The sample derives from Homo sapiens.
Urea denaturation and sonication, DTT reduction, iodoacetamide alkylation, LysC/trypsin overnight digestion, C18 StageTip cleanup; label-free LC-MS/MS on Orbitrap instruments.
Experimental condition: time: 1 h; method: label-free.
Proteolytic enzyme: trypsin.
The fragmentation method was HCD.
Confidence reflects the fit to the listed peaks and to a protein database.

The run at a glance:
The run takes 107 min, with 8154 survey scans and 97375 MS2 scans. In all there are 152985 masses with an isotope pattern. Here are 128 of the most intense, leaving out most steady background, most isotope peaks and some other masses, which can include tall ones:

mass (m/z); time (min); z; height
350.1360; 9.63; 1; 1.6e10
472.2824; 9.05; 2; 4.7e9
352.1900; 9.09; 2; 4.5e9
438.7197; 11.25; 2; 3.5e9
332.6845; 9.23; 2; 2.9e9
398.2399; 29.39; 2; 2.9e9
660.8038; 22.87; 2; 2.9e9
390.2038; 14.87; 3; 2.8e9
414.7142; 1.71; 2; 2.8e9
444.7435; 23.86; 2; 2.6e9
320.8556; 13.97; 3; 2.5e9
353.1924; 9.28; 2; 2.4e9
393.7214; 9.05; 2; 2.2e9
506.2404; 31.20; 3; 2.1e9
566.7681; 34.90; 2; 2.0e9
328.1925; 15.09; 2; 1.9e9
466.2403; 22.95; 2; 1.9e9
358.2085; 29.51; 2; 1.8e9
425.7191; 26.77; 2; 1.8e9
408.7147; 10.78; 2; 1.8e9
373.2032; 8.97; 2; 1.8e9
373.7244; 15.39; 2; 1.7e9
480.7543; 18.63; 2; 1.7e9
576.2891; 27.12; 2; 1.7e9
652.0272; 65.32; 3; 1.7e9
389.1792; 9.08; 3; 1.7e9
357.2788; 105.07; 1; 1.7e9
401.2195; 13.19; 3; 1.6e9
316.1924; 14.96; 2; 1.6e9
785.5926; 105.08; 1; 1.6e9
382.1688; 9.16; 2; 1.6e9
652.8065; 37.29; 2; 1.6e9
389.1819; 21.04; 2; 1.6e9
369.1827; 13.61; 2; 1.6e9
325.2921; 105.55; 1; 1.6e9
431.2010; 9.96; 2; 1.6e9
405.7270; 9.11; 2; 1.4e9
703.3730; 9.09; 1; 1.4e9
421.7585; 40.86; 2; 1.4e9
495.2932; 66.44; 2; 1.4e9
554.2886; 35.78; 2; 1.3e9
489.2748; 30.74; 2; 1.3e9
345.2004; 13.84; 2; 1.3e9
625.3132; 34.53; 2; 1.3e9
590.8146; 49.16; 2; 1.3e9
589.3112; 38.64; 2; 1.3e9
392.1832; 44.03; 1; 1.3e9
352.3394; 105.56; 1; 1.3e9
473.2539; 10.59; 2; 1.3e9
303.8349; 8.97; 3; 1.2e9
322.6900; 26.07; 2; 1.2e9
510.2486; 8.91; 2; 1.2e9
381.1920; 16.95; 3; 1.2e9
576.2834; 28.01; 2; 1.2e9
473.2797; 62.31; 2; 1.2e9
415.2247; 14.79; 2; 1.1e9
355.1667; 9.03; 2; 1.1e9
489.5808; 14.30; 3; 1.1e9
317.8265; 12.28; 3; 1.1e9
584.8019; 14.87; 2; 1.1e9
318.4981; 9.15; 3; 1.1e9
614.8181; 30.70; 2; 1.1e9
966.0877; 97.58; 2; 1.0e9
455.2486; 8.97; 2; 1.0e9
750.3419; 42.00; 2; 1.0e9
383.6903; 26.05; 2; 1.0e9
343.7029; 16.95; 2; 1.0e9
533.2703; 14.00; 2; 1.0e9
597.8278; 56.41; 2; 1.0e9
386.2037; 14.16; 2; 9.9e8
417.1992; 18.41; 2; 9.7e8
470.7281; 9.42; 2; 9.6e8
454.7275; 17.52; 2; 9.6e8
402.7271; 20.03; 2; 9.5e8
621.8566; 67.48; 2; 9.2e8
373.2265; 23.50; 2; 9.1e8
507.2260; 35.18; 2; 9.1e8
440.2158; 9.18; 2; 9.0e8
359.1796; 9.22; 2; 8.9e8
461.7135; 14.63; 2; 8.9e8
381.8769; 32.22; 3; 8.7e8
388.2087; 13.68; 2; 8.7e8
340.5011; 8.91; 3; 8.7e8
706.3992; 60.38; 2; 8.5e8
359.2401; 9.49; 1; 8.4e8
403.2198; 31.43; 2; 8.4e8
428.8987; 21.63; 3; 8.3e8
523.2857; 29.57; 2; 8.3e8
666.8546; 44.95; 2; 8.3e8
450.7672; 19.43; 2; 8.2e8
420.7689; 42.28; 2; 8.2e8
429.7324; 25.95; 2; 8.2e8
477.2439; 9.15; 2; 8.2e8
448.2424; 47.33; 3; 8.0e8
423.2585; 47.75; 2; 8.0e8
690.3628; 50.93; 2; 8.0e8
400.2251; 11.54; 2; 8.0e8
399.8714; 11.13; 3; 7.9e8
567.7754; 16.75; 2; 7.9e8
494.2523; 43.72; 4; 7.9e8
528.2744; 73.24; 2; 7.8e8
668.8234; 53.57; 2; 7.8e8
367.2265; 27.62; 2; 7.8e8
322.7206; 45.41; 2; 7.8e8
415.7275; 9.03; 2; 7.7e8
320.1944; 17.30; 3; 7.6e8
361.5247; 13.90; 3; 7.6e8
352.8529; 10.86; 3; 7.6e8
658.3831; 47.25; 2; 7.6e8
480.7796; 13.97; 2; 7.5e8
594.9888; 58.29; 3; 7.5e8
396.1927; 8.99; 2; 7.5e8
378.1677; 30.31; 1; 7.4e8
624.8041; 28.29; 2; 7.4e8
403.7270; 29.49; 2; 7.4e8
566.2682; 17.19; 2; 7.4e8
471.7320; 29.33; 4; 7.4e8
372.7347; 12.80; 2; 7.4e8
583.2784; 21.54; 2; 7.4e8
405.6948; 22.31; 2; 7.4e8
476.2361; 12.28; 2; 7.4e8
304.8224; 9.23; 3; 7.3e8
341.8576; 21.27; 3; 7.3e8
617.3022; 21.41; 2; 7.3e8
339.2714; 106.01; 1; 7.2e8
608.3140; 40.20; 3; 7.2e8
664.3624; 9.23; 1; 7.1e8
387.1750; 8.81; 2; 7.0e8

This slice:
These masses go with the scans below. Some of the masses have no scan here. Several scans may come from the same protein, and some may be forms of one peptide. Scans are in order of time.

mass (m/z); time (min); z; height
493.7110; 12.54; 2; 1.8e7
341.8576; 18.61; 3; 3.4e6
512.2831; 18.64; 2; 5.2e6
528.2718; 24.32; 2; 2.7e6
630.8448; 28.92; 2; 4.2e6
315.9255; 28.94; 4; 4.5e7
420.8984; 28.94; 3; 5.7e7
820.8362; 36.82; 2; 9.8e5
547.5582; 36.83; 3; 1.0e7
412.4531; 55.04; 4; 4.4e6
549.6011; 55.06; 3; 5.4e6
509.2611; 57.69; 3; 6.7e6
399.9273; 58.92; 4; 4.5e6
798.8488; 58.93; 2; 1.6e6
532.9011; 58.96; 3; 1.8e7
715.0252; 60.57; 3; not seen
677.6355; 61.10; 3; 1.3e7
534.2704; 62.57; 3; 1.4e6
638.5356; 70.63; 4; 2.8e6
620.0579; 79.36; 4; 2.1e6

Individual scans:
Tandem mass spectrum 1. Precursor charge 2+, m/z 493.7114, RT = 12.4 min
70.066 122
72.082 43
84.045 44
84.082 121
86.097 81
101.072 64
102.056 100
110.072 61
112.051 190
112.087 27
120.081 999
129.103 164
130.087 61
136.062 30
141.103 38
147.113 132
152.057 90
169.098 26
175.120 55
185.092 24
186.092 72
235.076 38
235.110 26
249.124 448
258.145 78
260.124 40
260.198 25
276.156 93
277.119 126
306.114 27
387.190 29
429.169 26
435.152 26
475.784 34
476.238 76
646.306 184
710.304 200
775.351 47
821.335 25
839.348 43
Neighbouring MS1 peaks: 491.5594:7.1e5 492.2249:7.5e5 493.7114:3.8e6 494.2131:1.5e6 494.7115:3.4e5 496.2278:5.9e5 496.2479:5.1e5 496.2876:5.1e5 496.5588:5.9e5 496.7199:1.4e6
Best candidate: FESM[Oxidation]AEEK (confidence 99%)
From: Hematopoietic lineage cell-specific protein (HCLS1, P14317)
Fragment ions: 84.05 [imm(E-H2O)], 84.08 [imm(K-NH3)], 102.06 [imm(E)], 120.08 [imm(F)], 129.10 [y(1)-H2O], 130.09 [y(1)-NH3], 147.11 [y(1)], 235.08 [int. SM[Oxidation]], 249.12 [a(2)], 258.15 [y(2)-H2O], 276.16 [y(2)], 277.12 [b(2)], 306.11 [int. SM[Oxidation]A], 387.19 [y(3)-H2O], 476.24 [y(4)], 646.31 [y(6)-CH4SO], 710.30 [y(6)], 775.35 [y(7)-CH4SO], 821.34 [y(7)-H2O], 839.35 [y(7)]

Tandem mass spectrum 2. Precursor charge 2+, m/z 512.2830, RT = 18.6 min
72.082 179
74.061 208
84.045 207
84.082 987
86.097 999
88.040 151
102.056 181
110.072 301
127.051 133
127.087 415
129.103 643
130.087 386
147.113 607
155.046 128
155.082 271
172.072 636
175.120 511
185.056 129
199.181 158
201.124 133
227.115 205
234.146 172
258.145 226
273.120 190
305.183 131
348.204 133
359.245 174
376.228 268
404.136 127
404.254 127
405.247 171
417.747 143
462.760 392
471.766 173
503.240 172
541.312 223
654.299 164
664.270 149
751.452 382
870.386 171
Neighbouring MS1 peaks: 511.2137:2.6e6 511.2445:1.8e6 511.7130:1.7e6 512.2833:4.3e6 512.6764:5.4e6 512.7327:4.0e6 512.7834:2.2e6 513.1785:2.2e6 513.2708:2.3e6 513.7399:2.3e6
Best candidate: GNTPLHVASK (confidence 99%)
From: ARF GTPase-activating protein GIT2 (GIT2, Q14161)
Fragment ions: 72.08 [imm(V)], 74.06 [imm(T)], 84.08 [imm(K-NH3)], 86.10 [imm(L/I)], 110.07 [imm(H)], 129.10 [y(1)-H2O], 130.09 [y(1)-NH3], 147.11 [y(1)], 155.05 [b(2)-NH3], 172.07 [b(2)], 234.15 [y(2)], 258.15 [int. VAS], 273.12 [b(3)], 305.18 [y(3)], 348.20 [int. PLH], 376.23 [y(7)++], 404.25 [y(4)], 417.75 [y(8)-H2O++], 541.31 [y(5)], 751.45 [y(7)]

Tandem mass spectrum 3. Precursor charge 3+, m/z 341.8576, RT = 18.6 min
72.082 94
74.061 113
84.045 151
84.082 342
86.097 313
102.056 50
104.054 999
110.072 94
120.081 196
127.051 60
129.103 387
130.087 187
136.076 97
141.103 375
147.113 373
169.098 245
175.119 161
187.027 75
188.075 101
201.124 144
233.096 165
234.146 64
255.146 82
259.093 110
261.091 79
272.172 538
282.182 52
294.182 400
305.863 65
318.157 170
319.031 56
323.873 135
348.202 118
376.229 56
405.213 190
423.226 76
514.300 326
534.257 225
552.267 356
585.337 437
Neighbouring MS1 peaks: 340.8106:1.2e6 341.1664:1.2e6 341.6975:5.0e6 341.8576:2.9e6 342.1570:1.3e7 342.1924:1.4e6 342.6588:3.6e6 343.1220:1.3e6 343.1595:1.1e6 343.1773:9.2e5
The same neutral mass as scan 2, in a different charge state and at about the same time. Recurring here: scan 2's y(1), y(2) and y(7)++.
Best candidate: GNTPLHVASK (confidence 90%)
From: ARF GTPase-activating protein GIT2 (GIT2, Q14161)
Fragment ions: 72.08 [imm(V)], 74.06 [y(1)++], 84.08 [imm(K-NH3)], 86.10 [imm(L/I)], 110.07 [imm(H)], 129.10 [y(1)-H2O], 130.09 [y(1)-NH3], 147.11 [y(1)], 234.15 [y(2)], 376.23 [y(7)++]

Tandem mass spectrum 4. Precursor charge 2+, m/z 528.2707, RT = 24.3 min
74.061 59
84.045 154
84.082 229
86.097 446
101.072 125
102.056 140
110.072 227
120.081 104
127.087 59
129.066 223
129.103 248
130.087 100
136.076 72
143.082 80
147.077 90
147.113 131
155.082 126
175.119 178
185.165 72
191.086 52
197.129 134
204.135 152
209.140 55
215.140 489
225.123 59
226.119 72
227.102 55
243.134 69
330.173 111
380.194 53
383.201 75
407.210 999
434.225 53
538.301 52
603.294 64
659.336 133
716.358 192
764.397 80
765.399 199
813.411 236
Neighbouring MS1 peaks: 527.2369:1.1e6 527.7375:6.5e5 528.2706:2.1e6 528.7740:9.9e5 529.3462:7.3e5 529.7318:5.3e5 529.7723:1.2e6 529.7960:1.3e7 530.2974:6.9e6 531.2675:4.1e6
Best candidate: ELPGPQTEGK (confidence 99%)
From: Phosphoprotein associated with glycosphingolipid-enriched microdomains 1 (PAG1, Q9NWQ8)
Fragment ions: 74.06 [imm(T)], 84.05 [imm(E-H2O)], 84.08 [imm(K-NH3)], 86.10 [imm(L/I)], 101.07 [imm(Q)], 102.06 [a(1)], 127.09 [int. PG-CO], 129.10 [y(1)-H2O], 130.09 [y(1)-NH3], 147.11 [y(1)], 155.08 [int. PG], 204.14 [y(2)], 215.14 [a(2)], 225.12 [b(2)-H2O], 226.12 [int. PQ], 243.13 [b(2)], 330.17 [y(6)++], 380.19 [int. PGPQ], 407.21 [y(8)++], 434.23 [y(4)], 659.34 [y(6)], 716.36 [y(7)], 813.41 [y(8)]

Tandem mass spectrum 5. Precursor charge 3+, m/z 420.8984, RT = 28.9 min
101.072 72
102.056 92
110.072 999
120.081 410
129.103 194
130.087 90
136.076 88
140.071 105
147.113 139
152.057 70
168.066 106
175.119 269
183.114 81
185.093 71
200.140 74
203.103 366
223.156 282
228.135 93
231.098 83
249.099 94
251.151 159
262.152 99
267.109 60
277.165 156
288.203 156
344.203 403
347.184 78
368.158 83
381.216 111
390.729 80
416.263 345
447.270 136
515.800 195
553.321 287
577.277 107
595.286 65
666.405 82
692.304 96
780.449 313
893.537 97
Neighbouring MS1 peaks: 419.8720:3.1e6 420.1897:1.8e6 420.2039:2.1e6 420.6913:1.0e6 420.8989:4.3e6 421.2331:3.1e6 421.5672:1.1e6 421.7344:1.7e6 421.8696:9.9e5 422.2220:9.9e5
Best candidate: TEHINIHQLR (confidence 99%)
From: Hematopoietic lineage cell-specific protein (HCLS1, P14317)
Fragment ions: 101.07 [imm(Q)], 102.06 [imm(E)], 110.07 [imm(H)], 175.12 [y(1)], 200.14 [int. IN-CO], 203.10 [a(2)], 223.16 [int. HI-CO], 228.14 [int. IN], 231.10 [b(2)], 249.10 [int. EH-H2O], 251.15 [int. HI], 267.11 [int. EH], 277.17 [y(4)++], 288.20 [y(2)], 344.20 [y(8)+++], 368.16 [b(3)], 390.73 [y(6)++], 416.26 [y(3)], 447.27 [y(7)++], 515.80 [y(8)++], 553.32 [y(4)], 577.28 [b(5)-H2O], 595.29 [b(5)], 666.41 [y(5)], 780.45 [y(6)], 893.54 [y(7)]

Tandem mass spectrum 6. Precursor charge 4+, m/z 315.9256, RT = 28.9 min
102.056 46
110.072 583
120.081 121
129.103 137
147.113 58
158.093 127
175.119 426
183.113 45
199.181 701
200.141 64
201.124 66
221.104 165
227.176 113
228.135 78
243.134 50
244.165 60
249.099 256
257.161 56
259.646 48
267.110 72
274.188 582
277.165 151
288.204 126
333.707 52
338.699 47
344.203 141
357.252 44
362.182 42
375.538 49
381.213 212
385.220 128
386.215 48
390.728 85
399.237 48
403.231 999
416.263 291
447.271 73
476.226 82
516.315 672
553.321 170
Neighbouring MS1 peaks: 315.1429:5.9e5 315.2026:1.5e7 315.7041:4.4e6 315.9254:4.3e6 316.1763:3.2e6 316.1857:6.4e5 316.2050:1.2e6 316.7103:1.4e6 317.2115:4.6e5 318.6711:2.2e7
Same neutral mass as scan 5, in a different charge state and at about the same time. The peaks in common include that scan's y(1), y(2), y(3), y(4), y(4)++, y(6)++, y(7)++ and y(8)+++.
Best candidate: TEHINIHQLR (confidence 99%)
From: Hematopoietic lineage cell-specific protein (HCLS1, P14317)
Fragment ions: 102.06 [imm(E)], 110.07 [imm(H)], 158.09 [y(1)-NH3], 175.12 [y(1)], 277.17 [y(4)++], 288.20 [y(2)], 333.71 [y(5)++], 344.20 [y(8)+++], 390.73 [y(6)++], 399.24 [y(3)-NH3], 416.26 [y(3)], 447.27 [y(7)++], 553.32 [y(4)]

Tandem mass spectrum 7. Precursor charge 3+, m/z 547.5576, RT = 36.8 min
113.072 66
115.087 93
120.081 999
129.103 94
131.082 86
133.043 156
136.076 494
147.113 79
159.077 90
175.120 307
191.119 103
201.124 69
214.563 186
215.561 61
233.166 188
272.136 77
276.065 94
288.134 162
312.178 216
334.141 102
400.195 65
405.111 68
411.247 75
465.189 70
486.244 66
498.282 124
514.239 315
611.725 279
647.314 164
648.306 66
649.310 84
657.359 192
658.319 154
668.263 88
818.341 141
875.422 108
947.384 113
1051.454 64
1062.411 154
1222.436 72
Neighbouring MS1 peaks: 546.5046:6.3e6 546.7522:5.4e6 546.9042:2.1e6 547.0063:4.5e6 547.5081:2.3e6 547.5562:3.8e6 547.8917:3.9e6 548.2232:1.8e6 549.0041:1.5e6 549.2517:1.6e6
Best candidate: GTFLC[Carbamidomethyl]DEC[Carbamidomethyl]C[Carbamidomethyl]SVHR (confidence 99%)
From: ARF GTPase-activating protein GIT2 (GIT2, Q14161)
Fragment ions: 120.08 [imm(F)], 131.08 [a(2)], 133.04 [imm(C(cam))], 159.08 [b(2)], 175.12 [y(1)], 276.07 [int. C[Carbamidomethyl]D], 288.13 [b(3)-H2O], 312.18 [y(2)], 405.11 [int. C[Carbamidomethyl]DE], 411.25 [y(3)], 465.19 [y(7)-H2O++], 498.28 [y(4)], 611.73 [y(9)++], 668.26 [y(10)++], 818.34 [y(6)], 947.38 [y(7)], 1062.41 [y(8)], 1222.44 [y(9)]

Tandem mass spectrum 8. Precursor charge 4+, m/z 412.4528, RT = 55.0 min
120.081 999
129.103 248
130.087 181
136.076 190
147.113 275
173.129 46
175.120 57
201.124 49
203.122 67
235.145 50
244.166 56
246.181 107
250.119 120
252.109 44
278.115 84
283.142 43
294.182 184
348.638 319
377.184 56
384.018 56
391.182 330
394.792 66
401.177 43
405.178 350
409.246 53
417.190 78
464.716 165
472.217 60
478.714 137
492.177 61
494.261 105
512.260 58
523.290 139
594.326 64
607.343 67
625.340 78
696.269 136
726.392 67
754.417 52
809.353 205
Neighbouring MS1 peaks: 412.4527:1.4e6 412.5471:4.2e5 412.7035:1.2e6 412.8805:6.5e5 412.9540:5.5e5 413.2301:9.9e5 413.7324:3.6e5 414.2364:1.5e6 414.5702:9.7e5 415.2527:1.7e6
Best candidate: C[Carbamidomethyl]HGHFGLFPANYVK (confidence 99%)
From: Hematopoietic lineage cell-specific protein (HCLS1, P14317)
Fragment ions: 120.08 [imm(F)], 129.10 [y(1)-H2O], 130.09 [y(1)-NH3], 136.08 [imm(Y)], 147.11 [y(1)], 246.18 [y(2)], 250.12 [int. NY-CO], 278.12 [int. NY], 283.14 [int. PAN], 348.64 [b(6)++], 377.18 [int. NYV], 405.18 [b(7)++], 409.25 [y(3)], 478.71 [b(8)++], 492.18 [b(4)], 523.29 [y(4)], 594.33 [y(5)], 696.27 [b(6)], 809.35 [b(7)]

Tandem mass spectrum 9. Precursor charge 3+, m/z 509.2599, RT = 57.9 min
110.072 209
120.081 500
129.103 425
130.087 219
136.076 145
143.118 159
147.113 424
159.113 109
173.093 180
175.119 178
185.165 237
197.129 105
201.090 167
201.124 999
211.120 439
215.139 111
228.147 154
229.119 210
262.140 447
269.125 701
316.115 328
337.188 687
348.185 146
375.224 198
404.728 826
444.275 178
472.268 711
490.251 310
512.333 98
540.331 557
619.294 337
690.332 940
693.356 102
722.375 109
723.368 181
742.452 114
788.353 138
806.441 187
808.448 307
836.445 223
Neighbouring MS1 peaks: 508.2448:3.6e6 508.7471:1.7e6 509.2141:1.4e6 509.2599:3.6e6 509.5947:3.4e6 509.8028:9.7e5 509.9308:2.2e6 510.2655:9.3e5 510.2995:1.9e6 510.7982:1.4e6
Best candidate: ARPFPD[Dehydrated]GLAEDIDK (confidence 85%)
From: Elongation factor 2 (EEF2, P13639)
Fragment ions: 120.08 [imm(F)], 129.10 [y(1)-H2O], 130.09 [y(1)-NH3], 147.11 [y(1)], 211.12 [b(2)-NH3], 228.15 [b(2)], 262.14 [y(2)], 316.12 [int. AED], 375.22 [y(3)], 444.28 [a(4)], 472.27 [b(4)], 490.25 [y(4)], 619.29 [y(5)], 690.33 [y(6)], 808.45 [a(8)], 836.45 [b(8)]

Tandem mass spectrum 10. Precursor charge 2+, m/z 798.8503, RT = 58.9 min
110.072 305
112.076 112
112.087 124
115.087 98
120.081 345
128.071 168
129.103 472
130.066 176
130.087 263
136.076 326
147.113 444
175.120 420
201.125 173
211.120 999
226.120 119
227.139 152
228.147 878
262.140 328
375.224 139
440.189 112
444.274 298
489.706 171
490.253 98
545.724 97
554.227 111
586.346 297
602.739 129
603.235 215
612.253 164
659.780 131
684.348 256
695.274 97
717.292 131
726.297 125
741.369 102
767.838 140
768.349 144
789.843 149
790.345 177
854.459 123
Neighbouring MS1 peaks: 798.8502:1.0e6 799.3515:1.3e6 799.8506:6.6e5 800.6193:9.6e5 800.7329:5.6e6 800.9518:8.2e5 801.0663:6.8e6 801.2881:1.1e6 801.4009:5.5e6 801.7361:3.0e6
Relative to scan 9, the neutral mass is about 70.93 Da heavier. The peaks in common include scan 9's b(2), y(1), y(2), y(3) and y(4).
Best candidate: ARPFPDGLAEDIDK and an iron(III) ion in place of three protons (+52.911 Da), position not fixed by the fragments (confidence 90%)
From: Elongation factor 2 (EEF2, P13639)
Fragment ions: 112.09 [imm(R-NH3)], 120.08 [imm(F)], 129.10 [y(1)-H2O], 130.09 [y(1)-NH3], 147.11 [y(1)], 211.12 [b(2)-NH3], 228.15 [b(2)], 262.14 [y(2)], 375.22 [y(3)], 490.25 [y(4)], 554.23 [b(10)++], 602.74 [b(11)-H2O++], 684.35 [b(6)], 741.37 [b(7)], 789.84 [prec-H2O++], 790.35 [prec-NH3++], 854.46 [b(8)]

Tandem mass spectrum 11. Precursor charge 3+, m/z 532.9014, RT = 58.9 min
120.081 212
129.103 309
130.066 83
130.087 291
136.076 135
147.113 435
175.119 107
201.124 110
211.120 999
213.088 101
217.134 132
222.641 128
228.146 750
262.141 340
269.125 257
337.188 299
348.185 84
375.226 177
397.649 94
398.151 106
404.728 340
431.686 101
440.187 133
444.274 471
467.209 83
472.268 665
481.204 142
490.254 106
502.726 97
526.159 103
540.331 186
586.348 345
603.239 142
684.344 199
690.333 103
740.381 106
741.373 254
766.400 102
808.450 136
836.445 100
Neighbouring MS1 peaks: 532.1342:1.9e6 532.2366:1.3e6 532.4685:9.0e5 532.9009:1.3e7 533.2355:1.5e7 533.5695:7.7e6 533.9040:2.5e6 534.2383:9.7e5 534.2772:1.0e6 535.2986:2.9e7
The same neutral mass as scan 10, in a different charge state and at about the same time. A modification may sit on another residue here, which would move the fragments between the two sites. The peaks in common include that scan's b(2), y(1), y(2), y(3) and y(4).
Best candidate: ARPFPDGLAEDIDK + an iron(III) ion in place of three protons (+52.911 Da) (site open) (confidence 90%)
From: Elongation factor 2 (EEF2, P13639)
Fragment ions: 120.08 [imm(F)], 129.10 [y(1)-H2O], 130.09 [y(1)-NH3], 147.11 [y(1)], 211.12 [b(2)-NH3], 228.15 [b(2)], 262.14 [y(2)], 375.23 [y(3)], 397.65 [b(7)++], 444.27 [a(4)], 472.27 [b(4)], 490.25 [y(4)], 690.33 [y(6)]

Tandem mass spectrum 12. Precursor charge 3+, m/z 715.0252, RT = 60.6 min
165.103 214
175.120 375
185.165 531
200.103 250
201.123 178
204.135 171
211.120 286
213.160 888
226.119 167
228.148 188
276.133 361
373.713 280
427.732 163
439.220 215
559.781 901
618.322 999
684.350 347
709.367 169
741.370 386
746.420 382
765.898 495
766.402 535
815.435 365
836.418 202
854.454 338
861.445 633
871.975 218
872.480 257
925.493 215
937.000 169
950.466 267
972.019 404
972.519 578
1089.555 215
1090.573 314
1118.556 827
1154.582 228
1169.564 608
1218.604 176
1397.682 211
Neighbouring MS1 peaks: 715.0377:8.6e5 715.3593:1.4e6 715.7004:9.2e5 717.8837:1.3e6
Relative to scan 10, the neutral mass is about 546.37 Da heavier. Recurring here: that scan's b(2), b(6), b(7) and b(8).
Best candidate: ARPFPDGLAEDIDKGEVSAR (confidence 90%)
From: Elongation factor 2 (EEF2, P13639)
Fragment ions: 175.12 [y(1)], 211.12 [b(2)-NH3], 228.15 [b(2)], 373.71 [y(7)++], 427.73 [b(8)++], 618.32 [y(6)], 684.35 [b(6)], 709.37 [prec-NH3+++], 741.37 [b(7)], 746.42 [y(7)], 836.42 [y(16)++], 854.45 [b(8)], 861.45 [y(8)], 925.49 [b(9)], 1089.56 [y(10)], 1169.56 [b(11)], 1218.60 [y(11)], 1397.68 [b(13)]

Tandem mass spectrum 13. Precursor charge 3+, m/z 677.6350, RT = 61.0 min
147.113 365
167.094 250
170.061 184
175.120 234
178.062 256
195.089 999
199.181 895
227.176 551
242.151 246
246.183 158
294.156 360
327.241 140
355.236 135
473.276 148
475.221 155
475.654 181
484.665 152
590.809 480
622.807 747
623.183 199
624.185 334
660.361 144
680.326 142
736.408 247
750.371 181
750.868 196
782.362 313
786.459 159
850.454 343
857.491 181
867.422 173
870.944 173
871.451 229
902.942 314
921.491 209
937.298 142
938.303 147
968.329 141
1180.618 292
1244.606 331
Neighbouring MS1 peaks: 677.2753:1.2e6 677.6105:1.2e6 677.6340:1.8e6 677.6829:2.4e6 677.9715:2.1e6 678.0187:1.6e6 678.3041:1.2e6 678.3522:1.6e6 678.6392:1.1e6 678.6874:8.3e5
Best candidate: GHVFEESQVAGTPM[Oxidation]FVVK + an iron(III) ion in place of three protons (+52.911 Da) (site open) (confidence 40%)
From: Elongation factor 2 (EEF2, P13639), if the peptide is right
Fragment ions: 147.11 [y(1)], 167.09 [a(2)], 195.09 [b(2)], 246.18 [y(2)], 294.16 [b(3)], 327.24 [y(3)-H2O], 623.18 [b(5)], 736.41 [y(6)]

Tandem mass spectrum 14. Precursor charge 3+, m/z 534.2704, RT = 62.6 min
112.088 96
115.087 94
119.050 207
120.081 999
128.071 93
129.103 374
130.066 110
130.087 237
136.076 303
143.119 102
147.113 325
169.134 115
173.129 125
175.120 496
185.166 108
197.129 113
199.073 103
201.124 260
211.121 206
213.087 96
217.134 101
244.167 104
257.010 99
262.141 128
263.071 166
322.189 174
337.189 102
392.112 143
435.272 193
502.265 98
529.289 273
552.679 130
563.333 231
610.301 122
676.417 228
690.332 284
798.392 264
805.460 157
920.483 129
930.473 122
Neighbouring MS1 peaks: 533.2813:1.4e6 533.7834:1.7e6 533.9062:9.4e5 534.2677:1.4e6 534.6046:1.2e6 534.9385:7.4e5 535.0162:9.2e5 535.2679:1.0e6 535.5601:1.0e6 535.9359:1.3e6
Best candidate: [Carbamidomethyl]-ARPFPDGLAEDIDK (confidence 30%)
From: Elongation factor 2 (EEF2, P13639), if the peptide is right
Fragment ions: 112.09 [imm(R-NH3)], 120.08 [imm(F)], 129.10 [y(1)-H2O], 130.09 [y(1)-NH3], 147.11 [y(1)], 262.14 [y(2)], 529.29 [b(4)], 610.30 [y(11)++], 690.33 [y(6)], 798.39 [b(7)]

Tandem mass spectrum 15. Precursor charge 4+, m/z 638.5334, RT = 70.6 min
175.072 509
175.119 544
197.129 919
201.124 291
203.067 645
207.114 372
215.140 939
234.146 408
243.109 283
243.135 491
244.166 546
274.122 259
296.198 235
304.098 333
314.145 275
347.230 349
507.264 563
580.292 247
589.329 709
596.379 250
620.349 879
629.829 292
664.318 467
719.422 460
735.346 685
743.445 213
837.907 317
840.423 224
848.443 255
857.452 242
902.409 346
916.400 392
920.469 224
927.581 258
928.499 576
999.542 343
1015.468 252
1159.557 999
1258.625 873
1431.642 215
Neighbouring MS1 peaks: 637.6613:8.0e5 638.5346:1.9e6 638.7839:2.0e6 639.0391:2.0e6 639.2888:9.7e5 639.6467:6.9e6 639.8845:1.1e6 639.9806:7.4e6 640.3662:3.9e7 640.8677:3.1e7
Best candidate: SDPVVSYRETVSEESNVLC[Carbamidomethyl]LSK, carrying an iron(III) ion in place of three protons (+52.911 Da) at an undetermined site (confidence 40%)
From: Elongation factor 2 (EEF2, P13639), if the peptide is right
Fragment ions: 175.07 [a(2)], 203.07 [b(2)], 234.15 [y(2)], 296.20 [int. PVV], 347.23 [y(3)], 507.26 [y(4)], 620.35 [y(5)], 719.42 [y(6)], 902.41 [y(15)++], 1015.47 [b(9)-H2O]

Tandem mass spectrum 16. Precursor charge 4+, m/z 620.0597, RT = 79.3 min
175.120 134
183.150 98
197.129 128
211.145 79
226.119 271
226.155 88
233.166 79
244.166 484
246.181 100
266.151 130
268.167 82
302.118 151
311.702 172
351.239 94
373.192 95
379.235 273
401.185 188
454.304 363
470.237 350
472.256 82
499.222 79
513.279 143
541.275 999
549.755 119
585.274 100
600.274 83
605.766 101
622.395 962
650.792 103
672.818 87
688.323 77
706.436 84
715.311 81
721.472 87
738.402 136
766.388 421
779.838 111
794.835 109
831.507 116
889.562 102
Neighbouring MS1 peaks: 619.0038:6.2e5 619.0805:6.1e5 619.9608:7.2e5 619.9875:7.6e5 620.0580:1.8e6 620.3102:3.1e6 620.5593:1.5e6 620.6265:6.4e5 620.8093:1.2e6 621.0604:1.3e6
Best candidate: RSPEAPQPVIAMEEPAVPAPLPK plus an iron(III) ion in place of three protons (+52.911 Da), site not determined (confidence 40%)
From: Hematopoietic lineage cell-specific protein (HCLS1, P14317), if the peptide is right
Fragment ions: 183.15 [int. PL-CO], 197.13 [int. PV], 211.15 [int. PL], 226.12 [int. PQ], 226.16 [y(2)-H2O], 244.17 [y(2)], 266.15 [int. PAP], 268.17 [int. PAV], 311.70 [y(6)++], 379.24 [int. PAPL], 454.30 [y(4)], 470.24 [b(4)], 513.28 [a(5)], 541.28 [b(5)], 622.40 [y(6)], 766.39 [b(7)], 794.84 [b(14)++], 889.56 [y(9)]

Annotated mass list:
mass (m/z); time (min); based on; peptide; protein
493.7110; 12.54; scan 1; FESM[Oxidation]AEEK; HCLS1
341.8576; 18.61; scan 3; GNTPLHVASK; GIT2
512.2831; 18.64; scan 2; GNTPLHVASK; GIT2
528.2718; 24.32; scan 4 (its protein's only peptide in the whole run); ELPGPQTEGK; PAG1 (rests on one peptide)
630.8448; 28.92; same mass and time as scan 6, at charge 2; TEHINIHQLR; HCLS1
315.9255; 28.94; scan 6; TEHINIHQLR; HCLS1
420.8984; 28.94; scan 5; TEHINIHQLR; HCLS1
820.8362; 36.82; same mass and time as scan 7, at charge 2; GTFLC[Carbamidomethyl]DEC[Carbamidomethyl]C[Carbamidomethyl]SVHR; GIT2
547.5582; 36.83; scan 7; GTFLC[Carbamidomethyl]DEC[Carbamidomethyl]C[Carbamidomethyl]SVHR; GIT2
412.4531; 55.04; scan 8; C[Carbamidomethyl]HGHFGLFPANYVK; HCLS1
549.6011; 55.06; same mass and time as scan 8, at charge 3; C[Carbamidomethyl]HGHFGLFPANYVK; HCLS1
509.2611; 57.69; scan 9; ARPFPD[Dehydrated]GLAEDIDK; EEF2
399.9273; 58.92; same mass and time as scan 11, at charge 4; ARPFPDGLAEDIDK and an iron(III) ion in place of three protons (+52.911 Da), position not fixed by the fragments; EEF2
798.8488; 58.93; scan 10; ARPFPDGLAEDIDK plus an iron(III) ion in place of three protons (+52.911 Da), site not determined; EEF2
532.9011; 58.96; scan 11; ARPFPDGLAEDIDK with an iron(III) ion in place of three protons (+52.911 Da); the site is not settled; EEF2
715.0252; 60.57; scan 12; ARPFPDGLAEDIDKGEVSAR; EEF2
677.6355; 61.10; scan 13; GHVFEESQVAGTPM[Oxidation]FVVK, carrying an iron(III) ion in place of three protons (+52.911 Da) at an undetermined site (only a guess); EEF2, if the peptide is right
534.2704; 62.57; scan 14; [Carbamidomethyl]-ARPFPDGLAEDIDK (only a guess); EEF2, if the peptide is right
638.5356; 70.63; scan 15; SDPVVSYRETVSEESNVLC[Carbamidomethyl]LSK with an iron(III) ion in place of three protons (+52.911 Da); the site is not settled (only a guess); EEF2, if the peptide is right
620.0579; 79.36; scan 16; RSPEAPQPVIAMEEPAVPAPLPK with an iron(III) ion in place of three protons (+52.911 Da) (unlocalised) (only a guess); HCLS1, if the peptide is right

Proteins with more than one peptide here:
- Scans 1, 5, 6 and 8: 3 peptides of Hematopoietic lineage cell-specific protein (HCLS1, P14317). These scans cover residues 49-58, 242-249 and 470-483 of its 486 residues. Scan 16 may belong here too.
- Scans 2, 3 and 7: 2 peptides of ARF GTPase-activating protein GIT2 (GIT2, Q14161). These scans cover residues 27-39 and 167-176 of its 759 residues.
- Scans 9, 10, 11 and 12: 2 peptides of Elongation factor 2 (EEF2, P13639). These scans cover residues 606-625 of its 858 residues. Scans 13, 14 and 15 may belong here too.